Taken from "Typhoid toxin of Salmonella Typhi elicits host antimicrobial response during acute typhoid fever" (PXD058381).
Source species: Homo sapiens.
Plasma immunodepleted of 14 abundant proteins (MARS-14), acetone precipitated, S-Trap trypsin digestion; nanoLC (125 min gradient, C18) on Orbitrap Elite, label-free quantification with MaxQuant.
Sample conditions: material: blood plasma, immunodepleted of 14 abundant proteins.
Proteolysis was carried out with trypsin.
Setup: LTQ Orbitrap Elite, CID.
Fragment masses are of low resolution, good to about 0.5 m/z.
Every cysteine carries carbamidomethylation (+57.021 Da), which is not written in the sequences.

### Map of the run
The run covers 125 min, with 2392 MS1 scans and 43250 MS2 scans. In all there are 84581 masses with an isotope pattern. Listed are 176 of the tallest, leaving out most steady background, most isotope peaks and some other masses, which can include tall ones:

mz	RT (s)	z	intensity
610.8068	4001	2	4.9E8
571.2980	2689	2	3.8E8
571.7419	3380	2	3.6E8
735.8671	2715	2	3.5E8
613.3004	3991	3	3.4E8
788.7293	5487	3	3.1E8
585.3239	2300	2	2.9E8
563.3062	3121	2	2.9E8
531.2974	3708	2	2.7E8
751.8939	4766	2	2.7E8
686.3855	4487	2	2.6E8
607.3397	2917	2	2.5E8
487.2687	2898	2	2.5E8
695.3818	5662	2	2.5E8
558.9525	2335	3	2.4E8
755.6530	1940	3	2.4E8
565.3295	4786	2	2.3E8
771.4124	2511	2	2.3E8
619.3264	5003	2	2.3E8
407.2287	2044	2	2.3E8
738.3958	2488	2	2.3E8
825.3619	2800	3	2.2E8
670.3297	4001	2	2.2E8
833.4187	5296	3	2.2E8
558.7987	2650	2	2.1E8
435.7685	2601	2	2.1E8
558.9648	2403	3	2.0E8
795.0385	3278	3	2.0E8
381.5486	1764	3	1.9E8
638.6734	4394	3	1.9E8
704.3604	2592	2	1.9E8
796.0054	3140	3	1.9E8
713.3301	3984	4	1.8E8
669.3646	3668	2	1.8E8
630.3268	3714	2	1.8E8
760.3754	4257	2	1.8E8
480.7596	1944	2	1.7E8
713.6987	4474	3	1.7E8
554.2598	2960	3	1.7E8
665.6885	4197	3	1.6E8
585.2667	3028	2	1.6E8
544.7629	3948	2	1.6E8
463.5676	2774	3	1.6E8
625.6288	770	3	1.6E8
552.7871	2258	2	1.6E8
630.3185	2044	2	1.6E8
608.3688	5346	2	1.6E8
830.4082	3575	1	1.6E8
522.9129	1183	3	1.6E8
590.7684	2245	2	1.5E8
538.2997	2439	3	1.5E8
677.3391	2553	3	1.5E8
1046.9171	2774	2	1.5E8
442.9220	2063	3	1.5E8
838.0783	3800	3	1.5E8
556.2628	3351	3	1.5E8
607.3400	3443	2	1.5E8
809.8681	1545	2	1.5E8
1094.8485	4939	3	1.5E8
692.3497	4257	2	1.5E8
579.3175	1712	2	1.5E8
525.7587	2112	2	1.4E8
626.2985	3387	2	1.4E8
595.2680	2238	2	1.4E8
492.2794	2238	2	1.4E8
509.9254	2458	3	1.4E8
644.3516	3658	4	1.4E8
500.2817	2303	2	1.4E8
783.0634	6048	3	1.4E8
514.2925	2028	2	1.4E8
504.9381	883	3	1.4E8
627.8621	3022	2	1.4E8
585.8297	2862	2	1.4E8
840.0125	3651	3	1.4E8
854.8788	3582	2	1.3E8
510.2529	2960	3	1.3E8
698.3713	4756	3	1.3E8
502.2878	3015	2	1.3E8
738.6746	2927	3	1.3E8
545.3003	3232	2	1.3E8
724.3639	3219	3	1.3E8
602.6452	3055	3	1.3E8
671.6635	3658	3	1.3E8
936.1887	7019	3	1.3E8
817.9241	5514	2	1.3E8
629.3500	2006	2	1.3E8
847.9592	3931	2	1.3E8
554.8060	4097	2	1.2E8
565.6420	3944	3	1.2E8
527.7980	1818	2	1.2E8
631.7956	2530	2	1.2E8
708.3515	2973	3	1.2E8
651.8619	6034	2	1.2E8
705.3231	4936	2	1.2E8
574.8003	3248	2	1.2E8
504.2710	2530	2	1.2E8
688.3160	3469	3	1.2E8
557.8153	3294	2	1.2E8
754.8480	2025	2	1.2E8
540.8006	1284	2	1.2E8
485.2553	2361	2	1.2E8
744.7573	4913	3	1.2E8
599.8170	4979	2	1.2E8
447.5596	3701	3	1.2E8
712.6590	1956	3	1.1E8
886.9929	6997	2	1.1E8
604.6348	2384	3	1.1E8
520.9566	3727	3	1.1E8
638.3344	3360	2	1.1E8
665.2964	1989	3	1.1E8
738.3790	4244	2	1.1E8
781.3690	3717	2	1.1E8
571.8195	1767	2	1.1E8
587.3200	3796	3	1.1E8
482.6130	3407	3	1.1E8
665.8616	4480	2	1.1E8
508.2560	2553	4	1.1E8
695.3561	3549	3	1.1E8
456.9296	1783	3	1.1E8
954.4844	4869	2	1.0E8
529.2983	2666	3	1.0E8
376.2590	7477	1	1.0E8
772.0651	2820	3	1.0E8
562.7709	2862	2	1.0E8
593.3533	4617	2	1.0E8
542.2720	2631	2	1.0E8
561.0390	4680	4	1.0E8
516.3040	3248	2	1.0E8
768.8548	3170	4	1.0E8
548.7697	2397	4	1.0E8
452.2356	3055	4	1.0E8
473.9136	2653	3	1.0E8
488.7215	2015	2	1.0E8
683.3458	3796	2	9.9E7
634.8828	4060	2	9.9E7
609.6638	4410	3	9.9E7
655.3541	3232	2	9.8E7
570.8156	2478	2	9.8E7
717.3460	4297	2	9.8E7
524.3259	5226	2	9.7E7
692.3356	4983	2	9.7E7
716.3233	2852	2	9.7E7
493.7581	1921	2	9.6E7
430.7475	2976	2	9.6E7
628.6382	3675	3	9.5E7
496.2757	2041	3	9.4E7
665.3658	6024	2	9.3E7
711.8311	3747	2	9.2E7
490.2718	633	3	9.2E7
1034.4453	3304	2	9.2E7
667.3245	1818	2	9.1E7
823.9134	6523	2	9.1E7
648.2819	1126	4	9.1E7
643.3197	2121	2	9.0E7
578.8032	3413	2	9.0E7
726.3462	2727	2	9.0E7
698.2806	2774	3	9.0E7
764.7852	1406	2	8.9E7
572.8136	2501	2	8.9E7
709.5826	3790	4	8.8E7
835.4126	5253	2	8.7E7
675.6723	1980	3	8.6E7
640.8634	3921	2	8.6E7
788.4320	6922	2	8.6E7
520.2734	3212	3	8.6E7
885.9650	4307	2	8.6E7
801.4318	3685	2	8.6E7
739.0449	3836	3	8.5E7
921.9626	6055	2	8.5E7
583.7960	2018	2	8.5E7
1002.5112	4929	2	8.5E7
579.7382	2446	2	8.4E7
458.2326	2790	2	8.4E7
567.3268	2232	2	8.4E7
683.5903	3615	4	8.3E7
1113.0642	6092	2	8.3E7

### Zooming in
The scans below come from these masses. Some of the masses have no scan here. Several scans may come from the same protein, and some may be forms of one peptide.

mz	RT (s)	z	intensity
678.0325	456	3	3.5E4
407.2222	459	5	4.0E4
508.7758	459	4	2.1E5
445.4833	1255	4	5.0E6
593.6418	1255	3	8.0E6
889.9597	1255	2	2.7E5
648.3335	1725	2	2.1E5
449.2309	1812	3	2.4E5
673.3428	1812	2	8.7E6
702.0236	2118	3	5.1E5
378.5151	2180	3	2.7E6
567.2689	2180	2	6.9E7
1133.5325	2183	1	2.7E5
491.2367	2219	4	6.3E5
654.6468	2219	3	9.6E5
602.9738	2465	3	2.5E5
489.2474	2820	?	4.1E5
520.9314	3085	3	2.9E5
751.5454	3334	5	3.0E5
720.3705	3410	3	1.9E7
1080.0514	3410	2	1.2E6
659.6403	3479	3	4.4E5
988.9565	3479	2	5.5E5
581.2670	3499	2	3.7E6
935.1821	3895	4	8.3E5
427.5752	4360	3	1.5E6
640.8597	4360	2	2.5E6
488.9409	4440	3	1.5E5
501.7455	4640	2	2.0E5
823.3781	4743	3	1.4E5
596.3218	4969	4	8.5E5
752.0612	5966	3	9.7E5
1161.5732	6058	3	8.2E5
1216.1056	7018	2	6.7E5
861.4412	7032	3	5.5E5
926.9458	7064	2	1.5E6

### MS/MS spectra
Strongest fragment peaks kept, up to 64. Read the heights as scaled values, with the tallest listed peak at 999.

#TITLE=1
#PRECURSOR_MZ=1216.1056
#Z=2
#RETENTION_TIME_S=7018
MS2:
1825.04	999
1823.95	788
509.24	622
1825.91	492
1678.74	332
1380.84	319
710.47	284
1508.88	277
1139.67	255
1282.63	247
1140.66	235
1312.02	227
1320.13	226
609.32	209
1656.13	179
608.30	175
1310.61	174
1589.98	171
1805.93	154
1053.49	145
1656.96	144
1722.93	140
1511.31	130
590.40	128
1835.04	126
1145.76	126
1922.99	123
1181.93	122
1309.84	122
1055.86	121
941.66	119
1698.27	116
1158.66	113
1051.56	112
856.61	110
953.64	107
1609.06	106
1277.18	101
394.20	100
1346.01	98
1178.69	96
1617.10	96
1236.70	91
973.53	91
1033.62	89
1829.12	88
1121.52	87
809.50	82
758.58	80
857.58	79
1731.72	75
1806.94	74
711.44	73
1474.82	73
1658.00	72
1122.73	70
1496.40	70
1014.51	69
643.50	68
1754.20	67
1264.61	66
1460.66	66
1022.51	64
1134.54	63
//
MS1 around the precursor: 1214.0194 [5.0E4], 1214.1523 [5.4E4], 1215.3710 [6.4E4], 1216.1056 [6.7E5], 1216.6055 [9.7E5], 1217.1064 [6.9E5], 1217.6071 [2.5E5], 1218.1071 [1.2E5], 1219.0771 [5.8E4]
Fragment annotation: 394.20 is b3; 509.24 is b4; 590.40 is b5-H2O; 608.30 is b5; 710.47 is y5; 711.44 is y5 iso1; 758.58 is b7-H2O; 1033.62 is b9-H2O; 1051.56 is b9; 1139.67 is y9; 1178.69 is y10-H2O; 1264.61 is a12; 1309.84 is y11; 1380.84 is y12; 1474.82 is b14-H2O; 1508.88 is y13; 1805.93 is y16-H2O; 1823.95 is y16; 1825.04 is y16 iso1; 1835.04 is b17; 1922.99 is y17
Candidate: [Formyl]-HVEDVPAFQALGSLNDLQFFR
Conf.: 90%
From: Zinc-alpha-2-glycoprotein (AZGP1, P25311)

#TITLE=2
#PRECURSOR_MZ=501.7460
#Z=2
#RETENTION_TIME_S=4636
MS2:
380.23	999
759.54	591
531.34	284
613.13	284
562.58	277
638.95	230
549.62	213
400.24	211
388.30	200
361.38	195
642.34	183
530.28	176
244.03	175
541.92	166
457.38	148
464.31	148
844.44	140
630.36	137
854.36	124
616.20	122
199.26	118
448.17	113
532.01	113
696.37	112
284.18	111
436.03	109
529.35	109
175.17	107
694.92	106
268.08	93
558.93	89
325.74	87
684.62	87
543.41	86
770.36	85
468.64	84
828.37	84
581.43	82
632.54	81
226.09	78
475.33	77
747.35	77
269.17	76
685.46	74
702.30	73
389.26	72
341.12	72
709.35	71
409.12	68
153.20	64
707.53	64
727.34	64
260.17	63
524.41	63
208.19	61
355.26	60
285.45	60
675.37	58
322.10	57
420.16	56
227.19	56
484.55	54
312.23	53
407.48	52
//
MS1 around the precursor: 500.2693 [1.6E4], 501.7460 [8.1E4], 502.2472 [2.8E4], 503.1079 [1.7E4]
Fragment annotation: 175.17 is y1; 226.09 is b2-H2O; 244.03 is b2; 341.12 is b3; 361.38 is y2; 380.23 is y6 2+; 457.38 is y3-NH3; 529.35 is b5; 531.34 is y4; 642.34 is b6; 759.54 is y6; 828.37 is b7
Candidate: [Formyl]-SQPMGLWR
Conf.: 75%
Could also be: S[Formyl]QPMGLWR, 10%
From: Zinc-alpha-2-glycoprotein (AZGP1, P25311)

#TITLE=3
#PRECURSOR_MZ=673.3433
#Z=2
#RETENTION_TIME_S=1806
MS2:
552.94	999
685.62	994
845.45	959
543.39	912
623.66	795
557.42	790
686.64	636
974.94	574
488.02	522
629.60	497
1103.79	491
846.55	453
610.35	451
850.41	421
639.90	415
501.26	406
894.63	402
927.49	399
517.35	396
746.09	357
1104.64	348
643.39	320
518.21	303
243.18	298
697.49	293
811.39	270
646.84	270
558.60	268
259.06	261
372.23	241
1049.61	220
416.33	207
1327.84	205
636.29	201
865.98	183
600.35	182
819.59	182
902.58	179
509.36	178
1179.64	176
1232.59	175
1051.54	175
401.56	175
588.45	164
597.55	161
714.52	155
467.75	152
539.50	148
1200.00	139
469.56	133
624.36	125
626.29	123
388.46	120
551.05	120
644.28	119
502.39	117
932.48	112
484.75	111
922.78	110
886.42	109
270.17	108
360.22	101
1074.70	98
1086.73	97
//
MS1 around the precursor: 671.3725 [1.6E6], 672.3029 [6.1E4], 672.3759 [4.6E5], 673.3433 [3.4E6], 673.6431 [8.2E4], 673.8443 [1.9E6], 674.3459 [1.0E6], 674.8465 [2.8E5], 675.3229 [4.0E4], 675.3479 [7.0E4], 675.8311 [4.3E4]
Fragment annotation: 243.18 is b2; 372.23 is b3; 416.33 is y3; 488.02 is y8 2+; 501.26 is b4; 502.39 is b4 iso1; 517.35 is y4; 588.45 is y5; 600.35 is b10 2+; 685.62 is y6; 811.39 is b7-H2O; 845.45 is y7; 846.55 is y7 iso1; 1103.79 is y9; 1104.64 is y9 iso1; 1232.59 is y10
Candidate: LEEECPATLRK
Conf.: 99%
From: Zinc-alpha-2-glycoprotein (AZGP1, P25311)

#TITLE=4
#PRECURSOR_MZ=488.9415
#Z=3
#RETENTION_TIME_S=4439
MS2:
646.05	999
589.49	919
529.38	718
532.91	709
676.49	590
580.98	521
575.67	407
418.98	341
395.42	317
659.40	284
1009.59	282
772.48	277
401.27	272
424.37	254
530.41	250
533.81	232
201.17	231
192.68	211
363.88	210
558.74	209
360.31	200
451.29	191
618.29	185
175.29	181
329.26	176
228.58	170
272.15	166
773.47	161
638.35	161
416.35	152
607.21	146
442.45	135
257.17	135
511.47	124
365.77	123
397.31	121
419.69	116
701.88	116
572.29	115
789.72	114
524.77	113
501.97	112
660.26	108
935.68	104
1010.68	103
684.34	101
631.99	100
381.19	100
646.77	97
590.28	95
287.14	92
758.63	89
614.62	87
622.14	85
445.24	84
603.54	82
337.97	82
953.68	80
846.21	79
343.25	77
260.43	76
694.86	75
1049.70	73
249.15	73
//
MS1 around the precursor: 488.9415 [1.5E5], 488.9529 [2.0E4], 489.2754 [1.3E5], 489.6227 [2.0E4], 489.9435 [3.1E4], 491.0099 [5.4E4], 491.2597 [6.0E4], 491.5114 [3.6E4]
Fragment annotation: 175.29 is y1; 257.17 is b4 2+; 395.42 is y6 2+ or b6 2+; 401.27 is y3; 511.47 is y4-H2O; 529.38 is y4; 530.41 is y4 iso1; 532.91 is b8 2+; 589.49 is b9 2+; 646.05 is b10 2+; 676.49 is y5; 1009.59 is y8; 1010.68 is y8 iso1
Candidate: [Formyl]-RRDGYLFQLLR
Conf.: 85%
From: Histidine-rich glycoprotein (HRG, P04196)

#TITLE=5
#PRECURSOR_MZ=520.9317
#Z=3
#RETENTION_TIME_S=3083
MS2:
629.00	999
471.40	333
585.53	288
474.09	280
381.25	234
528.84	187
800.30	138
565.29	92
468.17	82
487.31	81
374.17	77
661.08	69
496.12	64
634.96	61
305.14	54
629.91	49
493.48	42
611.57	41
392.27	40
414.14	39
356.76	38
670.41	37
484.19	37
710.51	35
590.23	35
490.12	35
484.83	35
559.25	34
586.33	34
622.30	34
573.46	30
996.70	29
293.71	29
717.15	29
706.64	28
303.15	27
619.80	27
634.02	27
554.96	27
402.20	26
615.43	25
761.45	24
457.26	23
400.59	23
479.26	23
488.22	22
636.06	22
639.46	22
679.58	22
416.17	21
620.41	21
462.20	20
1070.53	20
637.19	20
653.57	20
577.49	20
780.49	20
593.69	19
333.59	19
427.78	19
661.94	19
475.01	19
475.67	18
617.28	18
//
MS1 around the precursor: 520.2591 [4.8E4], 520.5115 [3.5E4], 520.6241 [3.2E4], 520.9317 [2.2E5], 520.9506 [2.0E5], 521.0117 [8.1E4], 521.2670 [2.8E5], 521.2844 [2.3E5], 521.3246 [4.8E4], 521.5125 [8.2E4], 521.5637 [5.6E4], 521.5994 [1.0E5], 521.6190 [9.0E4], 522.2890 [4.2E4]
Fragment annotation: 303.15 is y2; 381.25 is y6 2+; 402.20 is y3; 471.40 is b3; 565.29 is y4; 761.45 is y6; 800.30 is b6
Candidate: [Formyl]-QKWEAEPVYVQR
Conf.: 35%
From: Zinc-alpha-2-glycoprotein (AZGP1, P25311), if the peptide is right

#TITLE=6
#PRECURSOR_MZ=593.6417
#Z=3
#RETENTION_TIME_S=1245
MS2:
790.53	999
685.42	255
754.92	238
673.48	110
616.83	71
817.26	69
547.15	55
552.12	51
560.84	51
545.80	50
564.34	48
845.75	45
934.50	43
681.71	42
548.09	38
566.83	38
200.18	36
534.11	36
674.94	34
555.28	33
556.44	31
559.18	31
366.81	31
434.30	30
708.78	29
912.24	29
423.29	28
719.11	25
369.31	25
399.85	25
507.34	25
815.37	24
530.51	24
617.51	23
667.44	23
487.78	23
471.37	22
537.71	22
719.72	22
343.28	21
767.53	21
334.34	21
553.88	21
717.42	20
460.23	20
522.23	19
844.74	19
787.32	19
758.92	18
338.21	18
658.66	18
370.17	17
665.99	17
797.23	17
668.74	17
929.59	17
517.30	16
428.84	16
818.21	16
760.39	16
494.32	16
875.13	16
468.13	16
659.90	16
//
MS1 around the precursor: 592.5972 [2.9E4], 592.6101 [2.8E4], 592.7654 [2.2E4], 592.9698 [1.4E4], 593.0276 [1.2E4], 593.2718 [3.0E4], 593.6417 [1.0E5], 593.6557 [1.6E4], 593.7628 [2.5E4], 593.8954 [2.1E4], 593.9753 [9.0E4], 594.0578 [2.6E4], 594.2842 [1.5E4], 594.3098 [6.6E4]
Against scan 3, the neutral mass is about 433.23 Da heavier. The peaks in common include that scan's y6 and y8 2+. Moved by the same mass: that scan's b4 to 934.50 (b8 here).
Fragment annotation: 200.18 is b2; 343.28 is y6 2+; 423.29 is y7 2+; 434.30 is b4; 487.78 is y8 2+; 616.83 is y10 2+; 667.44 is y6-H2O; 673.48 is y11 2+ or b12-H2O 2+; 685.42 is y6; 754.92 is y12 2+; 790.53 is y13 2+; 934.50 is b8
Candidate: AKAYLEEECPATLRK
Conf.: 99%
From: Zinc-alpha-2-glycoprotein (AZGP1, P25311)

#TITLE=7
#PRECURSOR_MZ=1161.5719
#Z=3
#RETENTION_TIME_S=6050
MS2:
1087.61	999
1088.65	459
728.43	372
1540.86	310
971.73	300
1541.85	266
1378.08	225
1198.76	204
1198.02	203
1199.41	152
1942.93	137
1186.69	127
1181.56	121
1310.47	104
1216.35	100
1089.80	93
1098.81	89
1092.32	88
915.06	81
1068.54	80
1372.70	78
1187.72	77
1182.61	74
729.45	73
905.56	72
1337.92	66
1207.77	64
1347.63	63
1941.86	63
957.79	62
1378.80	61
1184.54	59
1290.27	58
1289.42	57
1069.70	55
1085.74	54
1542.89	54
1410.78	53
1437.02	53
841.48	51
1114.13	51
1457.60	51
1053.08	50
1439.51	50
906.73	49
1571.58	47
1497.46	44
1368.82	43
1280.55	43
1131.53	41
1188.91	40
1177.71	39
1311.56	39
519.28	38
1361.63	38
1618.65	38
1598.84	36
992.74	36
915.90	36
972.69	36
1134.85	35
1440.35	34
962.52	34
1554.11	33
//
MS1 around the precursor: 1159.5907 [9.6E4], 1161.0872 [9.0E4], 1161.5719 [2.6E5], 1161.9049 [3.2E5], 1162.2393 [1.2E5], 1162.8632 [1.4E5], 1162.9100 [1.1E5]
Fragment annotation: 728.43 is y7; 915.06 is b14 2+; 962.52 is b15-H2O 2+; 971.73 is b15 2+; 1068.54 is b8; 1087.61 is y10; 1088.65 is y10 iso1; 1181.56 is b9; 1182.61 is b9 iso1; 1186.69 is y11; 1187.72 is y11 iso1; 1198.02 is b19 2+; 1199.41 is y21-NH3 2+; 1207.77 is y21 2+; 1289.42 is y22 2+; 1310.47 is b10; 1311.56 is b10 iso1; 1368.82 is b22-H2O 2+; 1372.70 is y12; 1378.08 is b22 2+; 1410.78 is y24 2+; 1457.60 is b11; 1540.86 is y14; 1541.85 is y14 iso1; 1571.58 is b12; 1941.86 is b15
Candidate: YYYDGKDYIEFNKEIPAWVPFDPAAQITK via the M+1 peak
Conf.: 90%
From: Zinc-alpha-2-glycoprotein (AZGP1, P25311)

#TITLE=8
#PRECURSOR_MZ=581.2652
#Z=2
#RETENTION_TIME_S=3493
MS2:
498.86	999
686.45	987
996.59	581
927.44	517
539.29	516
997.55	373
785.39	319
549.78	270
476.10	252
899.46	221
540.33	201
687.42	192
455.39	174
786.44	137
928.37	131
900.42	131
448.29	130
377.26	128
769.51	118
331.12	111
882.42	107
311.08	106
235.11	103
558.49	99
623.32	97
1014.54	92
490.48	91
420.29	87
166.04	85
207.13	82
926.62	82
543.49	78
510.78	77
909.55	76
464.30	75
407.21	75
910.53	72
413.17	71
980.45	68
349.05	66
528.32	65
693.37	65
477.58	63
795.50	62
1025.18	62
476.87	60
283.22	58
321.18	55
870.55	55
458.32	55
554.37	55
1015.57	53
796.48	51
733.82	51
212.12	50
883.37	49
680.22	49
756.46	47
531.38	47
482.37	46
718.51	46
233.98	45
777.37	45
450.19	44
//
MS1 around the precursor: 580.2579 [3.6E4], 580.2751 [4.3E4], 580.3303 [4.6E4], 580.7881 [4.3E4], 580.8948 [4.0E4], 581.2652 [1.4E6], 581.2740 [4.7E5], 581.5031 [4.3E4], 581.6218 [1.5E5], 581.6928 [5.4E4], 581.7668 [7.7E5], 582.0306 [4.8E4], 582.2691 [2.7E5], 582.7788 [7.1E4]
Fragment annotation: 166.04 is b1; 235.11 is a2; 377.26 is b3; 448.29 is a4; 458.32 is b4-H2O; 464.30 is y3-H2O; 482.37 is y3; 498.86 is y8 2+; 539.29 is y4; 540.33 is y4 iso1; 623.32 is b5; 680.22 is b6; 686.45 is y5; 687.42 is y5 iso1; 785.39 is y6; 786.44 is y6 iso1; 882.42 is y7-NH3; 883.37 is y7-NH3 iso1; 899.46 is y7; 900.42 is y7 iso1; 996.59 is y8; 997.55 is y8 iso1
Candidate: [Formyl]-HPNVFGFCR
Conf.: 90%
From: Histidine-rich glycoprotein (HRG, P04196)

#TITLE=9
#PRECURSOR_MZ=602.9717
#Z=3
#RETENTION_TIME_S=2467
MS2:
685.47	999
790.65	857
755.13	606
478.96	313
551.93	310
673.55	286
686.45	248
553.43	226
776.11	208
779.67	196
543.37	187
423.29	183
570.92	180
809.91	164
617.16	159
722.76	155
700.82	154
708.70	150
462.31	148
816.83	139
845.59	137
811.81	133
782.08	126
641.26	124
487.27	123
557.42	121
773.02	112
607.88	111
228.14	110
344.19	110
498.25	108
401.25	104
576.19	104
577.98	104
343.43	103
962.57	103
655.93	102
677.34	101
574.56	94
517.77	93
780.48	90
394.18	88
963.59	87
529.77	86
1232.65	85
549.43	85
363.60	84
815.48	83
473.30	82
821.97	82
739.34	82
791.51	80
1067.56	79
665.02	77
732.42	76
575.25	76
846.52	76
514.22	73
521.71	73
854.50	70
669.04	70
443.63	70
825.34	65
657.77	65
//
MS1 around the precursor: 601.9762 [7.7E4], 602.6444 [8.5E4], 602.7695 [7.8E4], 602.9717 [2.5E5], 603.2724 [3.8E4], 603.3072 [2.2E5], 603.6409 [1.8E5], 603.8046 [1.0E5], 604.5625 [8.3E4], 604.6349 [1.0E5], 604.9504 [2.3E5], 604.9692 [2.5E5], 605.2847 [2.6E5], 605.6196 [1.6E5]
Against scan 6, the neutral mass is about 27.99 Da heavier. Shared peaks include that scan's y6, y6 2+, y7 2+, y10 2+, y12 2+ and y13 2+. Moved by the same mass: scan 6's b2 to 228.14, b4 to 462.31, b8 to 962.57.
Fragment annotation: 228.14 is b2; 343.43 is y6 2+; 423.29 is y7 2+; 462.31 is b4; 478.96 is y8-H2O 2+; 551.93 is y9 2+; 557.42 is b5-H2O; 575.25 is b5; 617.16 is y10 2+; 673.55 is y11 2+; 685.47 is y6; 755.13 is y12 2+; 790.65 is y13 2+; 815.48 is b7-H2O; 821.97 is b14-H2O 2+; 845.59 is y7; 846.52 is y7 iso1; 854.50 is y14 2+; 962.57 is b8; 1232.65 is y10
Candidate: [Formyl]-AKAYLEEECPATLRK
Conf.: 80%
Could also be: AK[Formyl]AYLEEECPATLRK, 5%
From: Zinc-alpha-2-glycoprotein (AZGP1, P25311)

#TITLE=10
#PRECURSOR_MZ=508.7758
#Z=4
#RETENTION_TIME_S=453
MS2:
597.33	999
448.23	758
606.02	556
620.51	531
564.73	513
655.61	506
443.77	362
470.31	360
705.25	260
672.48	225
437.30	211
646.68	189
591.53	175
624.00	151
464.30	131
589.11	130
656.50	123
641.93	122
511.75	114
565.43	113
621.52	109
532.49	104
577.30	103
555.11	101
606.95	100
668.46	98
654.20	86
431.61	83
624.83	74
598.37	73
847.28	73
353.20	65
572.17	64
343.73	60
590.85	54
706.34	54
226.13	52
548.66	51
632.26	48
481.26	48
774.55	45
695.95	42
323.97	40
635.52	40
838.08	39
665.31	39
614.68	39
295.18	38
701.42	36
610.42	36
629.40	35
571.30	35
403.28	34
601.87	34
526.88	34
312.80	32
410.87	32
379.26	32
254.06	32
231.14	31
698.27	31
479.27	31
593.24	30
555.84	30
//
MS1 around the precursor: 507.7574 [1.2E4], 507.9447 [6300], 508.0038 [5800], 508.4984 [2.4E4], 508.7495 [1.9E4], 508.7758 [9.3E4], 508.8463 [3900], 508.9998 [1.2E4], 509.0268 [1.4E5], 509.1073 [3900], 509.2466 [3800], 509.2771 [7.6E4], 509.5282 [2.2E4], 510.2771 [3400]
Fragment annotation: 323.97 is b3-NH3; 437.30 is y12 3+; 470.31 is y13 3+; 511.75 is y9 2+; 532.49 is y15 3+ or y4; 555.11 is y10 2+; 564.73 is y16 3+; 572.17 is y5-NH3; 589.11 is y5; 606.02 is y11 2+ or b6-H2O; 624.00 is b6; 624.83 is b6 iso1; 655.61 is y12 2+; 705.25 is b7-H2O or y13 2+
Candidate: QDPPSVVVTSHQAPGEKKK
Conf.: 99%
From: Zinc-alpha-2-glycoprotein (AZGP1, P25311)

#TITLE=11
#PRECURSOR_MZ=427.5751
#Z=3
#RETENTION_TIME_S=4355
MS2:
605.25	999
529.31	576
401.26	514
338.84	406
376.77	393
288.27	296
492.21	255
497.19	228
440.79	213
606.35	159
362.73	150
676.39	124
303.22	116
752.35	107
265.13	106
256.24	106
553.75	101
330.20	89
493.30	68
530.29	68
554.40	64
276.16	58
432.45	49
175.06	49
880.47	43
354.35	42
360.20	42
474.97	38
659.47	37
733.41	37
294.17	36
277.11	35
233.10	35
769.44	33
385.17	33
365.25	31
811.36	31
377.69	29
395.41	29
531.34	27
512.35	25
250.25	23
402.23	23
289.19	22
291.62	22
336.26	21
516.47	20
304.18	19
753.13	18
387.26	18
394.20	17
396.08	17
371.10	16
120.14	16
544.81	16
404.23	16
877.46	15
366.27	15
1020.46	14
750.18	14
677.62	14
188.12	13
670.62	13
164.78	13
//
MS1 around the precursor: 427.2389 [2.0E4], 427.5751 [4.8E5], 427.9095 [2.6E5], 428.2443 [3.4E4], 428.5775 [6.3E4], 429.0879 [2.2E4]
Compared with scan 4, this peptide measures about 184.10 Da lighter. Shared peaks include that scan's y1, y3, y4 and y5. Moved by the same mass, divided by the ion's charge: that scan's b8 2+ to 440.79 (b7 2+ here), b9 2+ to 497.19 (b8 2+ here).
Fragment annotation: 175.06 is y1; 265.13 is y4 2+; 288.27 is y2; 294.17 is b5-H2O 2+; 303.22 is b5 2+; 330.20 is y5-NH3 2+ or y5-H2O 2+; 338.84 is y5 2+; 376.77 is b6 2+; 395.41 is y6 2+; 401.26 is y3; 402.23 is y3 iso1; 440.79 is b7 2+; 492.21 is b4; 493.30 is b4 iso1; 497.19 is b8 2+; 512.35 is y4-NH3; 529.31 is y4; 530.29 is y4 iso1; 553.75 is b9 2+ or y9-H2O 2+; 605.25 is b5; 606.35 is b5 iso1; 676.39 is y5; 752.35 is b6; 880.47 is b7
Candidate: RDGYLFQLLR
Conf.: 99%
From: Histidine-rich glycoprotein (HRG, P04196)

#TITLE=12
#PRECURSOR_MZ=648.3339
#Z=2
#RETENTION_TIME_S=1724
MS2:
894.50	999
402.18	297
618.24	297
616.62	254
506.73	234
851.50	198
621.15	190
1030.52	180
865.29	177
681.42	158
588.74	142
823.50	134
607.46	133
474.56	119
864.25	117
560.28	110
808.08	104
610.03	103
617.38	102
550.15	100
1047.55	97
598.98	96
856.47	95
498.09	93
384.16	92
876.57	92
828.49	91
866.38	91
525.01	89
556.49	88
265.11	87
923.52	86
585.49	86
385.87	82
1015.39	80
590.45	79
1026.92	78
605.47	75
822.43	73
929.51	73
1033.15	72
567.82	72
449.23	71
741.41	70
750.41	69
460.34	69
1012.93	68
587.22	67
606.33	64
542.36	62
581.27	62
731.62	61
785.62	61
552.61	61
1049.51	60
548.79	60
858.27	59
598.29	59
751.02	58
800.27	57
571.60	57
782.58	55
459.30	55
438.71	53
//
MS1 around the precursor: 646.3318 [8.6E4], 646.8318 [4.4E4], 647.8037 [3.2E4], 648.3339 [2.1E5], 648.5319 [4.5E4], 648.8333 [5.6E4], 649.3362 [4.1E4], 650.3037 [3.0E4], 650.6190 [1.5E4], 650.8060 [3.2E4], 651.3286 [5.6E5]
Fragment annotation: 384.16 is y4-H2O; 402.18 is y4; 587.22 is b6; 822.43 is y8; 823.50 is b8; 876.57 is b9-H2O; 894.50 is b9; 923.52 is y9
Candidate: AEATTLHVAPQGT
Conf.: 99%
From: Complement component C8 gamma chain (C8G, P07360)

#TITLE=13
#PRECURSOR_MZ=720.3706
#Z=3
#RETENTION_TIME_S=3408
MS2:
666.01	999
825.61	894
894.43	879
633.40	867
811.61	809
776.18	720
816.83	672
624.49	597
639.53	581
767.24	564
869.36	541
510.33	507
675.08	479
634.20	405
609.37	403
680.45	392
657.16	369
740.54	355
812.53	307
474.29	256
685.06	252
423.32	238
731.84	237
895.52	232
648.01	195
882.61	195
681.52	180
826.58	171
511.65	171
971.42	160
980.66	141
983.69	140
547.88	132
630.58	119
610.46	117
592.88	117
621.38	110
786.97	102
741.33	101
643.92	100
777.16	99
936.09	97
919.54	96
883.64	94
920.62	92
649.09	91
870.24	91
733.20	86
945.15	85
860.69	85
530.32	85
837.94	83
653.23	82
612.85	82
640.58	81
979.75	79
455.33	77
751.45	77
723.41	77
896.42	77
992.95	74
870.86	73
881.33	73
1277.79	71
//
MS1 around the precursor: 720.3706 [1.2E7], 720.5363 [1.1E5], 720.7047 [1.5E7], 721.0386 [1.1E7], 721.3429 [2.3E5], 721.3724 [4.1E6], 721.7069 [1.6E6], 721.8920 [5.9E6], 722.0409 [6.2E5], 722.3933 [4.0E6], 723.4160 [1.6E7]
Fragment annotation: 423.32 is y3; 474.29 is b5; 510.33 is y4; 609.37 is y5; 610.46 is y5 iso1; 630.58 is b13-H2O 2+; 633.40 is y12 2+; 639.53 is b13 2+; 666.01 is b14-H2O 2+; 675.08 is b14 2+; 680.45 is y6; 681.52 is y6 iso1; 740.54 is b15 2+; 776.18 is b16 2+; 786.97 is y15 2+; 811.61 is y7; 812.53 is y7 iso1; 825.61 is b17 2+; 869.36 is b18 2+; 882.61 is y8; 883.64 is y8 iso1; 894.43 is b9 or y17 2+; 919.54 is b19 2+; 983.69 is y9; 992.95 is b20 2+; 1277.79 is b13
Candidate: AEATTLHVAPQGTAMAVSTFR
Conf.: 99%
From: Complement component C8 gamma chain (C8G, P07360)

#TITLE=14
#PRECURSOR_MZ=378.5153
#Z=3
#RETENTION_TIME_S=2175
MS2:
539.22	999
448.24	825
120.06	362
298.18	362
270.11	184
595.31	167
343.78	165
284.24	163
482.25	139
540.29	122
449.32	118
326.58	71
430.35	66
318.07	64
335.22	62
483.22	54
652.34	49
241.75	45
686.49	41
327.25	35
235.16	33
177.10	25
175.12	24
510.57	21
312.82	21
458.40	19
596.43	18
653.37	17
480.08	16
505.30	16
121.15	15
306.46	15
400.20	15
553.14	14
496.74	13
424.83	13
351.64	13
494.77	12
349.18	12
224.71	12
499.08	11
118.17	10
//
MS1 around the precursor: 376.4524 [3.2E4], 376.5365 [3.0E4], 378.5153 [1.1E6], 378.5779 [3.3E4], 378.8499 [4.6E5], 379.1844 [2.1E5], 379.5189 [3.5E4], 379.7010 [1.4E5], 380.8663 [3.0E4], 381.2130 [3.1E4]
Relative to scan 8, this peptide measures about 27.99 Da lighter. Recurring here: that scan's y3 and y4. Moved by the same mass: scan 8's b5 to 595.31, b6 to 652.34.
Fragment annotation: 120.06 is immonium F; 175.12 is y1; 235.16 is b2; 241.75 is y3 2+; 270.11 is y4 2+; 298.18 is b5 2+; 326.58 is b6 2+; 335.22 is y2; 343.78 is y5 2+; 448.24 is b4; 449.32 is b4 iso1; 482.25 is y3; 483.22 is y3 iso1; 539.22 is y4; 540.29 is y4 iso1; 595.31 is b5; 596.43 is b5 iso1; 652.34 is b6; 653.37 is b6 iso1
Candidate: HPNVFGFCR
Conf.: 99%
From: Histidine-rich glycoprotein (HRG, P04196)

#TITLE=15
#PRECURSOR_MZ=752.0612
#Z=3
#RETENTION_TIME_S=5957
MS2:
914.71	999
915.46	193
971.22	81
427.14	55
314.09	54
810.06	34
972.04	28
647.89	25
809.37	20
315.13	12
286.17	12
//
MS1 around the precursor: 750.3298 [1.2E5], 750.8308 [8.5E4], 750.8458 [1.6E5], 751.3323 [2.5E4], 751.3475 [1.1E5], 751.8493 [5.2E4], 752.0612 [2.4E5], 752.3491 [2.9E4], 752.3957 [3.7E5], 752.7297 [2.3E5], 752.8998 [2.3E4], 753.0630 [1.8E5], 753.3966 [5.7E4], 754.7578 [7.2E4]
Fragment annotation: 286.17 is a3; 314.09 is b3; 427.14 is b4; 647.89 is y17 3+; 809.37 is y14 2+; 914.71 is y16 2+; 971.22 is y17 2+
Candidate: [Formyl]-GEVLPLPEANFPSFPLPHHK
Conf.: 35%
From: Histidine-rich glycoprotein (HRG, P04196), if the peptide is right

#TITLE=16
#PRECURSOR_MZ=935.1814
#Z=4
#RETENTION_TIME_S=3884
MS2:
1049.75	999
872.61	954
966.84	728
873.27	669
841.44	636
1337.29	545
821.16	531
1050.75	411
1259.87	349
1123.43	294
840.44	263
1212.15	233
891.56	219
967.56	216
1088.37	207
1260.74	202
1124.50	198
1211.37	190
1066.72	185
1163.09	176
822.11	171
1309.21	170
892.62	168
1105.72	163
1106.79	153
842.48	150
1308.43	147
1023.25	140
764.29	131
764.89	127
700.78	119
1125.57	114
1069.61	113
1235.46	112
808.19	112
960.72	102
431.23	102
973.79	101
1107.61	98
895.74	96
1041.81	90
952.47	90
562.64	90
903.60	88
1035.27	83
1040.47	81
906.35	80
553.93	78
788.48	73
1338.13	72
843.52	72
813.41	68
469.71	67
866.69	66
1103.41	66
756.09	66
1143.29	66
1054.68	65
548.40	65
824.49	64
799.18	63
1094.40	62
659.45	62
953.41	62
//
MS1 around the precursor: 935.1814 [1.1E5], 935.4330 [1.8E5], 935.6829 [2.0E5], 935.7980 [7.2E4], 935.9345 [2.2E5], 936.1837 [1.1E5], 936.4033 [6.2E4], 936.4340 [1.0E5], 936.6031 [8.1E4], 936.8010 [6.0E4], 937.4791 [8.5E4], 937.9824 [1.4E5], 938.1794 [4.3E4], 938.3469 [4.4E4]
Fragment annotation: 431.23 is y4; 469.71 is b9 2+; 562.64 is b11 2+; 659.45 is b13 2+; 764.29 is b22 3+ or b15 2+; 813.41 is a8; 821.16 is b16 2+; 840.44 is y23 3+; 841.44 is b8; 842.48 is b8 iso1; 872.61 is y24 3+; 952.47 is y9; 953.41 is y9 iso1; 966.84 is y27 3+; 1049.75 is y19 2+; 1066.72 is b10; 1103.41 is b31 3+; 1123.43 is b11; 1124.50 is b11 iso1; 1211.37 is y22 2+; 1259.87 is y23 2+; 1308.43 is y24 2+
Candidate: DHSHGPPLPQGPPPLLPMSCSSCQHATFGTN[Deamidated]GAQR
Conf.: 40%
From: Histidine-rich glycoprotein (HRG, P04196), if the peptide is right

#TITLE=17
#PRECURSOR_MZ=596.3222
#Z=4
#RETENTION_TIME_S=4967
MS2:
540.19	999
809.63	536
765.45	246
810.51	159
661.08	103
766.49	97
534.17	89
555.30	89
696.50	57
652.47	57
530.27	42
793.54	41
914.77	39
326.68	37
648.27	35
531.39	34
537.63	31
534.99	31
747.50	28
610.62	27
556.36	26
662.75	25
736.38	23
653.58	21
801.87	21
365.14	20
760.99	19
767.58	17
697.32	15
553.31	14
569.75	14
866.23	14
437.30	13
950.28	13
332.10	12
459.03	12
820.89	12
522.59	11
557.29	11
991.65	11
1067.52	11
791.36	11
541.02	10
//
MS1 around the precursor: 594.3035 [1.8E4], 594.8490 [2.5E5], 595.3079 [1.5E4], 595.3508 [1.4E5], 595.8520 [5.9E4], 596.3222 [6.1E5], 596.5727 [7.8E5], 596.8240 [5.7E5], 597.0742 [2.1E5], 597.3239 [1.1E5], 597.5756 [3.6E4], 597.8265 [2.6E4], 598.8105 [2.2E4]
Fragment annotation: 326.68 is b6 2+; 530.27 is y9 2+; 534.17 is y14-H2O 3+; 540.19 is y14 3+; 555.30 is b5; 556.36 is b5 iso1; 661.08 is y11 2+; 696.50 is y12 2+; 747.50 is b7-H2O; 765.45 is b7; 766.49 is b7 iso1; 809.63 is y14 2+; 914.77 is y16 2+
Candidate: [Formyl]-KGEVLPLPEANFPSFPLPHHK
Conf.: 25%
Could also be: K[Formyl]GEVLPLPEANFPSFPLPHHK, 5%
From: Histidine-rich glycoprotein (HRG, P04196), if the peptide is right

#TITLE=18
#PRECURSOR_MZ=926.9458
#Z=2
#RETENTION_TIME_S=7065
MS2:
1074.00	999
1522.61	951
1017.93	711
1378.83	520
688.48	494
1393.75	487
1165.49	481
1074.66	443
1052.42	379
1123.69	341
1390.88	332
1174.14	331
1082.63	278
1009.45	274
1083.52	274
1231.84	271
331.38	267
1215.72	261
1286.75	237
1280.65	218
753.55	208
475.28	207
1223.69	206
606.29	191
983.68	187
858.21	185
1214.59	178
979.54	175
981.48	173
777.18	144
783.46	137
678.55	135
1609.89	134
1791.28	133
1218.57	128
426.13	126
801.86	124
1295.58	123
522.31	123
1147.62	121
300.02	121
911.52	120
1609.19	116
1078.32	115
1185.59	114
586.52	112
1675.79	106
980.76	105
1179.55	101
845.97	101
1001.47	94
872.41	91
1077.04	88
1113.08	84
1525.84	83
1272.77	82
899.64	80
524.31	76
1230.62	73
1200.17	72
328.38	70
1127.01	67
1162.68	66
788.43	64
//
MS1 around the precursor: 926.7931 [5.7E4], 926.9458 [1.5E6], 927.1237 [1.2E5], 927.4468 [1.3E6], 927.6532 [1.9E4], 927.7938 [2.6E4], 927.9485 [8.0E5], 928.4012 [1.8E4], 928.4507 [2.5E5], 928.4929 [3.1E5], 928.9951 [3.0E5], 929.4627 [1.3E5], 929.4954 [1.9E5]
Fragment annotation: 328.38 is b3; 331.38 is y3; 475.28 is b4; 688.48 is y6; 753.55 is b6; 783.46 is y7-H2O; 872.41 is y8; 981.48 is b8; 983.68 is y9-H2O; 1001.47 is y9; 1052.42 is b9; 1082.63 is y10-H2O; 1147.62 is b10-H2O; 1165.49 is b10; 1215.72 is y11; 1280.65 is b11; 1378.83 is y12; 1393.75 is b12; 1522.61 is b13; 1525.84 is y13; 1609.89 is b14
Candidate: [Formyl]-ADLFYDVEALDLESPK
Conf.: 90%
From: Histidine-rich glycoprotein (HRG, P04196)

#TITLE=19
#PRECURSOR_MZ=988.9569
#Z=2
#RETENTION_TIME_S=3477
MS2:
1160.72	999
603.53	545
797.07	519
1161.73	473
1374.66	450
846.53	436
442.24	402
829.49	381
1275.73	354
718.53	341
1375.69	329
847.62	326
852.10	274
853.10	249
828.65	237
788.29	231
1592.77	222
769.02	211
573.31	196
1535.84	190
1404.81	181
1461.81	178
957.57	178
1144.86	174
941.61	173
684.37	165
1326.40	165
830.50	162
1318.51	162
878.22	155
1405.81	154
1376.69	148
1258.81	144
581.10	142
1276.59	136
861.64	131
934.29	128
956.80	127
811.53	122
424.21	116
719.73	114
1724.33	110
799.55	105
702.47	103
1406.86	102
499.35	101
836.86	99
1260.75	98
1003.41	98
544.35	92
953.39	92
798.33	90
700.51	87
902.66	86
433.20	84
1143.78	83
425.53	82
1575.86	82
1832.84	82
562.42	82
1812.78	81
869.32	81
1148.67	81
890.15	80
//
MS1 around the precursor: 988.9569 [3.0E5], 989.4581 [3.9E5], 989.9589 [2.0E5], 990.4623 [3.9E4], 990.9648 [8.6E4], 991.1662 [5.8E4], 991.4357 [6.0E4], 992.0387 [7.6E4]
Fragment annotation: 424.21 is b4-H2O; 442.24 is b4; 499.35 is y4-NH3; 573.31 is b5; 581.10 is y9 2+; 603.53 is y5; 684.37 is b6-H2O; 700.51 is y6-H2O; 702.47 is b6; 718.53 is y6; 719.73 is y6 iso1; 797.07 is y13 2+; 829.49 is y7-NH3; 830.50 is y7-NH3 iso1; 846.53 is y7; 852.10 is b14 2+; 861.64 is y14 2+; 957.57 is y8-NH3; 1003.41 is b8; 1160.72 is y9; 1161.73 is y9 iso1; 1275.73 is y10; 1276.59 is y10 iso1; 1374.66 is b11; 1375.69 is b11 iso1; 1404.81 is y11; 1405.81 is y11 iso1; 1461.81 is b12; 1535.84 is y12; 1575.86 is y13-NH3; 1592.77 is y13
Candidate: [Formyl]-QVEGMEDWKQDSQLQK
Conf.: 85%
From: Zinc-alpha-2-glycoprotein (AZGP1, P25311)

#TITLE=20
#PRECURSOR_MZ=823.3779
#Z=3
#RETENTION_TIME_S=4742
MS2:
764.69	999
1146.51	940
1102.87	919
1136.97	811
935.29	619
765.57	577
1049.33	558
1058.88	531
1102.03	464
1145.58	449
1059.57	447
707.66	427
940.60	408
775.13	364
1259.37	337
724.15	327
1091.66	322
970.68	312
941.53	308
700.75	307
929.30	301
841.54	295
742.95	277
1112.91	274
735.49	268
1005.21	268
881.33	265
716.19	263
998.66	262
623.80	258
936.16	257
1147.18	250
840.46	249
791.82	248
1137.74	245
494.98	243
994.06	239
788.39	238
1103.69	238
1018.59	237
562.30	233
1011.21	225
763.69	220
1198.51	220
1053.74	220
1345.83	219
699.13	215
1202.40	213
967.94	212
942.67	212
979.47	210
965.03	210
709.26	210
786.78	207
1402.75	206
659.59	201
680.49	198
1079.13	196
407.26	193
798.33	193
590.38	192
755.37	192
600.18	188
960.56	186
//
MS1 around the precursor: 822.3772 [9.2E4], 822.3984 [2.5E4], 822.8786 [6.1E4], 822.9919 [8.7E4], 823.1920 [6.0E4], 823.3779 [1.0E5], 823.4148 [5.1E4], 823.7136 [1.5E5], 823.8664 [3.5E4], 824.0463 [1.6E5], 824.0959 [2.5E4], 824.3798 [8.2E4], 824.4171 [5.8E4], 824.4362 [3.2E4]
Fragment annotation: 562.30 is b11 2+; 600.18 is y5; 623.80 is b18 3+; 659.59 is b13 2+; 707.66 is b14 2+; 755.37 is b15-H2O 2+; 764.69 is b15 2+; 841.54 is b8; 935.29 is b18 2+; 1058.88 is b20 2+; 1102.03 is b21 2+; 1145.58 is b22 2+; 1402.75 is y13
Candidate: DHSHGPPLPQGPPPLLPMSCSSC
Conf.: 90%
From: Histidine-rich glycoprotein (HRG, P04196)

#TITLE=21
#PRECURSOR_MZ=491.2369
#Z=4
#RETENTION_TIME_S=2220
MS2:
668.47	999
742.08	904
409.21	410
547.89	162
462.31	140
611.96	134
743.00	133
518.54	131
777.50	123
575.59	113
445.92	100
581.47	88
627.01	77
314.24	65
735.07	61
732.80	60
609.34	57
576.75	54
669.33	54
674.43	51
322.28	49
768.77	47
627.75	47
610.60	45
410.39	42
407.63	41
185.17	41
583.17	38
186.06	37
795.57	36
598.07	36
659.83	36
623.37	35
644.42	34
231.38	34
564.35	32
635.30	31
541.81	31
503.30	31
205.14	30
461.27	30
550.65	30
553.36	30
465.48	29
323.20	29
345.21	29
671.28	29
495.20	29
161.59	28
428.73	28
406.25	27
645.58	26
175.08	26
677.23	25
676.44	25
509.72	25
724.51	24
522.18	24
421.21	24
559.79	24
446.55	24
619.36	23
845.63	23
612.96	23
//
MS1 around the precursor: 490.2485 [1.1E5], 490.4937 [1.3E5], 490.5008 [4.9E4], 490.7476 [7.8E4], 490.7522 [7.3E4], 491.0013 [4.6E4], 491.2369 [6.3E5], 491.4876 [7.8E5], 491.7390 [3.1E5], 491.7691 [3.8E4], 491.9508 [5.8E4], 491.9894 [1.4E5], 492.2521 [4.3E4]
Fragment annotation: 175.08 is y1; 185.17 is b2; 322.28 is y2; 409.21 is y3; 410.39 is y3 iso1; 445.92 is b11 3+; 462.31 is y4-H2O; 547.89 is b14 3+; 668.47 is b11 2+; 742.08 is b12 2+; 777.50 is b13 2+
Candidate: ALEKYKEENDDFASFR
Conf.: 99%
From: Histidine-rich glycoprotein (HRG, P04196)

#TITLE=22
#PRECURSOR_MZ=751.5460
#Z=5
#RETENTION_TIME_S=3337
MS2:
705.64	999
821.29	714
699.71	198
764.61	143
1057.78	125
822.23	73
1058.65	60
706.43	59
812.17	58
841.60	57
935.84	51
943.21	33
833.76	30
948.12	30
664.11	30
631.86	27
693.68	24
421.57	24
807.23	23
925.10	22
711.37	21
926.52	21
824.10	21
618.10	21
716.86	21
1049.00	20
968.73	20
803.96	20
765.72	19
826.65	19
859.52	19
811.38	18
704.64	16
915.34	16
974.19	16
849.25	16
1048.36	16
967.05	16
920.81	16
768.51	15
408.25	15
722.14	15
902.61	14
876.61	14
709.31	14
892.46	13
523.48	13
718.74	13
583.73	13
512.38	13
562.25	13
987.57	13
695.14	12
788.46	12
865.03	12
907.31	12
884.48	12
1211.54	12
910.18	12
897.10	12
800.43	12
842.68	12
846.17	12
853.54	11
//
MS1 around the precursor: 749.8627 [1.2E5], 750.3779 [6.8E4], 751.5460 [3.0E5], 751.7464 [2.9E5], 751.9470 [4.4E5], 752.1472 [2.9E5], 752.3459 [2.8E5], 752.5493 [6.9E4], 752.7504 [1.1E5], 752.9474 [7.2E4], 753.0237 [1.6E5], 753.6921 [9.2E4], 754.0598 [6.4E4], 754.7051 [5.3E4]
Fragment annotation: 699.71 is y19-H2O 3+ or y19-NH3 3+; 705.64 is y19 3+; 764.61 is b15 2+; 821.29 is b16 2+; 926.52 is y17-H2O 2+; 943.21 is b18 2+; 1057.78 is y19 2+ or b20-H2O 2+
Candidate: DHSHGPPLPQGPPPLLPM[Oxidation]SCSSCQHATFGTN[Deamidated]GAQR
Conf.: 75%
Could also be: DHSHGPPLPQGPPPLLPM[Oxidation]SCSSCQHATFGTNGAQ[Deamidated]R, 5%
From: Histidine-rich glycoprotein (HRG, P04196)

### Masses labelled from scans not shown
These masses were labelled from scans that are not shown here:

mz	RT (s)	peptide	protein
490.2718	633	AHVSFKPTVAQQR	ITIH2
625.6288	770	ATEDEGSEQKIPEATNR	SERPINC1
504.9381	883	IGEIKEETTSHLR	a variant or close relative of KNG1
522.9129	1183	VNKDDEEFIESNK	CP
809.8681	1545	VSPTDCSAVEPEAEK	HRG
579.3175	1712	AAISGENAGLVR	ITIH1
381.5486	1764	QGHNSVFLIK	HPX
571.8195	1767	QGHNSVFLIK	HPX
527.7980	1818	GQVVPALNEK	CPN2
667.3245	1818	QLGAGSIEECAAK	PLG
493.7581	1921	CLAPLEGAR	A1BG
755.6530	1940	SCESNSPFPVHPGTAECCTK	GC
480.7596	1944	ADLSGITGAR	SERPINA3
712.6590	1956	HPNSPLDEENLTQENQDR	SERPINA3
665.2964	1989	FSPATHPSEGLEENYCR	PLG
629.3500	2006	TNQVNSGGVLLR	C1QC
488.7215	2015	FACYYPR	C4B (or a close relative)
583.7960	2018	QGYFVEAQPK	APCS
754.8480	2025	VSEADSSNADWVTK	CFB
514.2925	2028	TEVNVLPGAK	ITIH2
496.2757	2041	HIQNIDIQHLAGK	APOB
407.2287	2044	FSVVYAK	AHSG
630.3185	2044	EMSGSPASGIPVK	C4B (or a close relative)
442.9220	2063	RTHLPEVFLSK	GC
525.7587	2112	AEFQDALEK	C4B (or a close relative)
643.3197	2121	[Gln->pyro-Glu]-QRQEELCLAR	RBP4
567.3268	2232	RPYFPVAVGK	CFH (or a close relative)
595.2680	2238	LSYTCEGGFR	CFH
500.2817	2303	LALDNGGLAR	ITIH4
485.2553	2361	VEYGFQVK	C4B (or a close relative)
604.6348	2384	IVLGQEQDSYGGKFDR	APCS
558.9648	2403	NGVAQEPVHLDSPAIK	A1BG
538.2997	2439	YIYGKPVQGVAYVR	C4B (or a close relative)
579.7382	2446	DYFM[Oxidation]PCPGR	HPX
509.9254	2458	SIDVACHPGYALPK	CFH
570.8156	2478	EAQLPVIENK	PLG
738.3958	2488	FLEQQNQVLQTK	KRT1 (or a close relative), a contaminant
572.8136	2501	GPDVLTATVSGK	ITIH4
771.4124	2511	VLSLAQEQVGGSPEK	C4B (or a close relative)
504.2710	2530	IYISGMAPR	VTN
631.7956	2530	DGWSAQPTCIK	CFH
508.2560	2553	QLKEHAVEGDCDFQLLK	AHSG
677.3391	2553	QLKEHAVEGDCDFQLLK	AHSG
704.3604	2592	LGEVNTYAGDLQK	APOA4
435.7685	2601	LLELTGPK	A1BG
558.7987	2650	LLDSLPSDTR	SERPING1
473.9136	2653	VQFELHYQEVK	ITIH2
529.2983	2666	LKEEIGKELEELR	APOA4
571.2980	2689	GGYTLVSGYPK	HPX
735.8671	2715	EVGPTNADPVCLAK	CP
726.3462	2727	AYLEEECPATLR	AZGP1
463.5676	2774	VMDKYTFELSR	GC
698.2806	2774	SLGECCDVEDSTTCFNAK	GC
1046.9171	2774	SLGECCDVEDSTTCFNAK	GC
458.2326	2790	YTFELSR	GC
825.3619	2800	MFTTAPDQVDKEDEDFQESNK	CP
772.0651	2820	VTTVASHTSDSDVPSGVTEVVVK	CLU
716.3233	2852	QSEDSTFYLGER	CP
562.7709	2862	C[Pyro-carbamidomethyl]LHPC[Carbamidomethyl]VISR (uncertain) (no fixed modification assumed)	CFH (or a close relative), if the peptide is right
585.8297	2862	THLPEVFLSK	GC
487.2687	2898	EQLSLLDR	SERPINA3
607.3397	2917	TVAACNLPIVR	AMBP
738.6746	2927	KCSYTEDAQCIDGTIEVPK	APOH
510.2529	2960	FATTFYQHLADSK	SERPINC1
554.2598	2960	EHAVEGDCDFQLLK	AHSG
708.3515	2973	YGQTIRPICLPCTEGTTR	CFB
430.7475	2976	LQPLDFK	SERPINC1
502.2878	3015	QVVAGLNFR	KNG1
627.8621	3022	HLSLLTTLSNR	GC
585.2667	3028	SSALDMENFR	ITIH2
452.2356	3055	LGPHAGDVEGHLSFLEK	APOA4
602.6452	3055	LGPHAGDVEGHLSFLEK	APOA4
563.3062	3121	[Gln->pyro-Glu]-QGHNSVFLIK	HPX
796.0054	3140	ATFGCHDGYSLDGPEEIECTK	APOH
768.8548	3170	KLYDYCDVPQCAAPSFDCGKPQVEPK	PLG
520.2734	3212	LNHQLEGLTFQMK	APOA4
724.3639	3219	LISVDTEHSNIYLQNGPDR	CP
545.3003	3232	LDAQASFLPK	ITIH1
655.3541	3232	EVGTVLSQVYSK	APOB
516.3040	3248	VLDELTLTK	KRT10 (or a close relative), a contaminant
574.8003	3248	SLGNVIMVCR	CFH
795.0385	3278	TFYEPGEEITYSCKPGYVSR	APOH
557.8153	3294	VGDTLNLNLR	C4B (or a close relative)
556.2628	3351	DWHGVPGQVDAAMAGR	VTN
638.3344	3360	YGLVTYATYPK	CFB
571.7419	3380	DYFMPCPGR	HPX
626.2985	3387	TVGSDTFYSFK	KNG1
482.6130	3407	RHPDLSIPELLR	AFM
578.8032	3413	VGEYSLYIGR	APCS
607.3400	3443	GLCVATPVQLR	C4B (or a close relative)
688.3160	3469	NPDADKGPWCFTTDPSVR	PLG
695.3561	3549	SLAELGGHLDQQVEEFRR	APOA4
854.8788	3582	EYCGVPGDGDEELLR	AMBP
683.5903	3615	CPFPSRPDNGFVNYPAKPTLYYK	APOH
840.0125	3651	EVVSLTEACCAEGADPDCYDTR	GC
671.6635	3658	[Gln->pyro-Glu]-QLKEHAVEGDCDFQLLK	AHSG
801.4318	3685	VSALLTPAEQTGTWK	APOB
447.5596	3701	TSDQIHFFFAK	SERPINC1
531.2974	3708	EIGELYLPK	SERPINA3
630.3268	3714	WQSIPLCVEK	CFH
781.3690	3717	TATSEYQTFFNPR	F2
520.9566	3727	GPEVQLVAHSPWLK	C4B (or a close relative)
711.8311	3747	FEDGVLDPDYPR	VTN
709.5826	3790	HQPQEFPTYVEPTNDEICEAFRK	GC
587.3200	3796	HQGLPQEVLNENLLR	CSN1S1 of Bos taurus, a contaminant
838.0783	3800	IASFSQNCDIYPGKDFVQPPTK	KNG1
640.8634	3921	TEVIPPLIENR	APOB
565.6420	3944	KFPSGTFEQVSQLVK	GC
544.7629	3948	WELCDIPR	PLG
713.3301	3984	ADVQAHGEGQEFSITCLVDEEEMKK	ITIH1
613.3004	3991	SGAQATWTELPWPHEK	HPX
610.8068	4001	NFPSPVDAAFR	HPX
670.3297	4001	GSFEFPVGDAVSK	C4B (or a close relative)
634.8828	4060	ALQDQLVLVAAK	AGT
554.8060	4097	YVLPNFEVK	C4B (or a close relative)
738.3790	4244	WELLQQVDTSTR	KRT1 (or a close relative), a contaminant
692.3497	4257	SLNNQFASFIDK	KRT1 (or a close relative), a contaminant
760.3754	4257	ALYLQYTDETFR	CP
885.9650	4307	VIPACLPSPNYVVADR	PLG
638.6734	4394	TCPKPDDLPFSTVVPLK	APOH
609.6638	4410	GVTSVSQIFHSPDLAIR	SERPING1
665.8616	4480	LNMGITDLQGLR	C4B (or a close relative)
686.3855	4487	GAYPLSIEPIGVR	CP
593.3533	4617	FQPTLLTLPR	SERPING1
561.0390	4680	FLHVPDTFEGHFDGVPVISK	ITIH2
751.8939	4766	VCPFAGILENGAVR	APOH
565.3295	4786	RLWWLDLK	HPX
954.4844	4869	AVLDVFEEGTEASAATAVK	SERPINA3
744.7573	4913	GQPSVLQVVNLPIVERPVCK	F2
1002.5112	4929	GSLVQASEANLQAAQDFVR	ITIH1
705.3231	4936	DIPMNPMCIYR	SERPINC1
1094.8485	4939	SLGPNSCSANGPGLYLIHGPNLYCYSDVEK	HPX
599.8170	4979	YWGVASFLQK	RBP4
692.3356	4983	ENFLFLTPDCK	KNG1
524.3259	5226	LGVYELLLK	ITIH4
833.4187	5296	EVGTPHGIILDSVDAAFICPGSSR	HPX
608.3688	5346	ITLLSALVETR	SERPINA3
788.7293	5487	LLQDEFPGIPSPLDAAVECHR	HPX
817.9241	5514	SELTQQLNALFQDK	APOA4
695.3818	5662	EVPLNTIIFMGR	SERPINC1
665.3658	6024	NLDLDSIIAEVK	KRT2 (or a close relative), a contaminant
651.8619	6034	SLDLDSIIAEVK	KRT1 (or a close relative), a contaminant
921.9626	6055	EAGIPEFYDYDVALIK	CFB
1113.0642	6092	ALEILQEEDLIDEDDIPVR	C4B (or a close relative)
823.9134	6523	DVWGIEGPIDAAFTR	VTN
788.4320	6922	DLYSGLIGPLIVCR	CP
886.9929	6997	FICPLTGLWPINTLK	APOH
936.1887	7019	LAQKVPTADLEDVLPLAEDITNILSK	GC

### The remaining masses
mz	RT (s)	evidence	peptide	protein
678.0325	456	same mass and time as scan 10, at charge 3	QDPPSVVVTSHQAPGEKKK	AZGP1
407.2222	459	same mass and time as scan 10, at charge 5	QDPPSVVVTSHQAPGEKKK	AZGP1
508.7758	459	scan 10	QDPPSVVVTSHQAPGEKKK	AZGP1
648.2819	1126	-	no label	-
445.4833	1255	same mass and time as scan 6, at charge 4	AKAYLEEECPATLRK	AZGP1
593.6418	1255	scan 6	AKAYLEEECPATLRK	AZGP1
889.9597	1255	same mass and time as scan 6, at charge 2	AKAYLEEECPATLRK	AZGP1
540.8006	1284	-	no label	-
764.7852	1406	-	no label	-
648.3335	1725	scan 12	AEATTLHVAPQGT	C8G
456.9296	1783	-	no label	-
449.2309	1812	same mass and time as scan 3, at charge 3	LEEECPATLRK	AZGP1
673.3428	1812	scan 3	LEEECPATLRK	AZGP1
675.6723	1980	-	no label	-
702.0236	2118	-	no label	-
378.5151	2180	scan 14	HPNVFGFCR	HRG
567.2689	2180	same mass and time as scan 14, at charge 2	HPNVFGFCR	HRG
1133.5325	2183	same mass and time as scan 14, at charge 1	HPNVFGFCR	HRG
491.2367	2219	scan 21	ALEKYKEENDDFASFR	HRG
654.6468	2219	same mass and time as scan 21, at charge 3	ALEKYKEENDDFASFR	HRG
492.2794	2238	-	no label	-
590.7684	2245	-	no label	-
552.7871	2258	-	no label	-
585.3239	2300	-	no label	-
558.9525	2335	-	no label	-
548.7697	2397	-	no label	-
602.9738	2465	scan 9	[Formyl]-AKAYLEEECPATLRK (site uncertain)	AZGP1
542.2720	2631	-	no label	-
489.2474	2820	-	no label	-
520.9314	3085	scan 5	[Formyl]-QKWEAEPVYVQR (only a guess)	AZGP1, if the peptide is right
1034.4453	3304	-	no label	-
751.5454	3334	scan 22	DHSHGPPLPQGPPPLLPM[Oxidation]SCSSCQHATFGTN[Deamidated]GAQR (site uncertain)	HRG
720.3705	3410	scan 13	AEATTLHVAPQGTAMAVSTFR	C8G
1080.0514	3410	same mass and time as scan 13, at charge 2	AEATTLHVAPQGTAMAVSTFR	C8G
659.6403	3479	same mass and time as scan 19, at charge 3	[Formyl]-QVEGMEDWKQDSQLQK	AZGP1
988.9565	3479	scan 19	[Formyl]-QVEGMEDWKQDSQLQK	AZGP1
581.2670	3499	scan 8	[Formyl]-HPNVFGFCR	HRG
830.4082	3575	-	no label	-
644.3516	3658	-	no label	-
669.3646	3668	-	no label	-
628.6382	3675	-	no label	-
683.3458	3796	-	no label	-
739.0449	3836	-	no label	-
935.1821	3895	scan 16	DHSHGPPLPQGPPPLLPMSCSSCQHATFGTN[Deamidated]GAQR (only a guess)	HRG, if the peptide is right
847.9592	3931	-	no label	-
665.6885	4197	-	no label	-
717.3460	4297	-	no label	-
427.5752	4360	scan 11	RDGYLFQLLR	HRG
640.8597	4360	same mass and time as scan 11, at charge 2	RDGYLFQLLR	HRG
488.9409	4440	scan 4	[Formyl]-RRDGYLFQLLR	HRG
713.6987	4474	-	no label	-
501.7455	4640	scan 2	[Formyl]-SQPMGLWR (site uncertain)	AZGP1
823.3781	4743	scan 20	DHSHGPPLPQGPPPLLPMSCSSC	HRG
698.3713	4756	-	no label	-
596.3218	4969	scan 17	[Formyl]-KGEVLPLPEANFPSFPLPHHK (only a guess)	HRG, if the peptide is right
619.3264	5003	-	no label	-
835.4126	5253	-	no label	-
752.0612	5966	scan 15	[Formyl]-GEVLPLPEANFPSFPLPHHK (only a guess)	HRG, if the peptide is right
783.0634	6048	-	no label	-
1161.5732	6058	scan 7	YYYDGKDYIEFNKEIPAWVPFDPAAQITK via the M+1 peak	AZGP1
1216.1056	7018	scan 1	[Formyl]-HVEDVPAFQALGSLNDLQFFR	AZGP1
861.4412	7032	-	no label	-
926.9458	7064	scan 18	[Formyl]-ADLFYDVEALDLESPK	HRG
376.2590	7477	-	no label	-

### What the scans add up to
- Scans 1, 2, 3, 6, 7, 9, 10 and 19: 7 peptides of Zinc-alpha-2-glycoprotein (AZGP1, P25311). These scans cover residues 40-60, 68-91, 137-165, 178-192 and 204-222 of its 298 residues. Scan 5 may belong here too.
- Scans 4, 8, 11, 14, 18, 20, 21 and 22: 7 peptides of Histidine-rich glycoprotein (HRG, P04196). These scans cover residues 42-52, 161-176, 211-235 and 305-339 of its 525 residues. Scans 15, 16 and 17 may belong here too.
- Scans 12 and 13: 2 peptides of Complement component C8 gamma chain (C8G, P07360). These scans cover residues 70-90 of its 202 residues.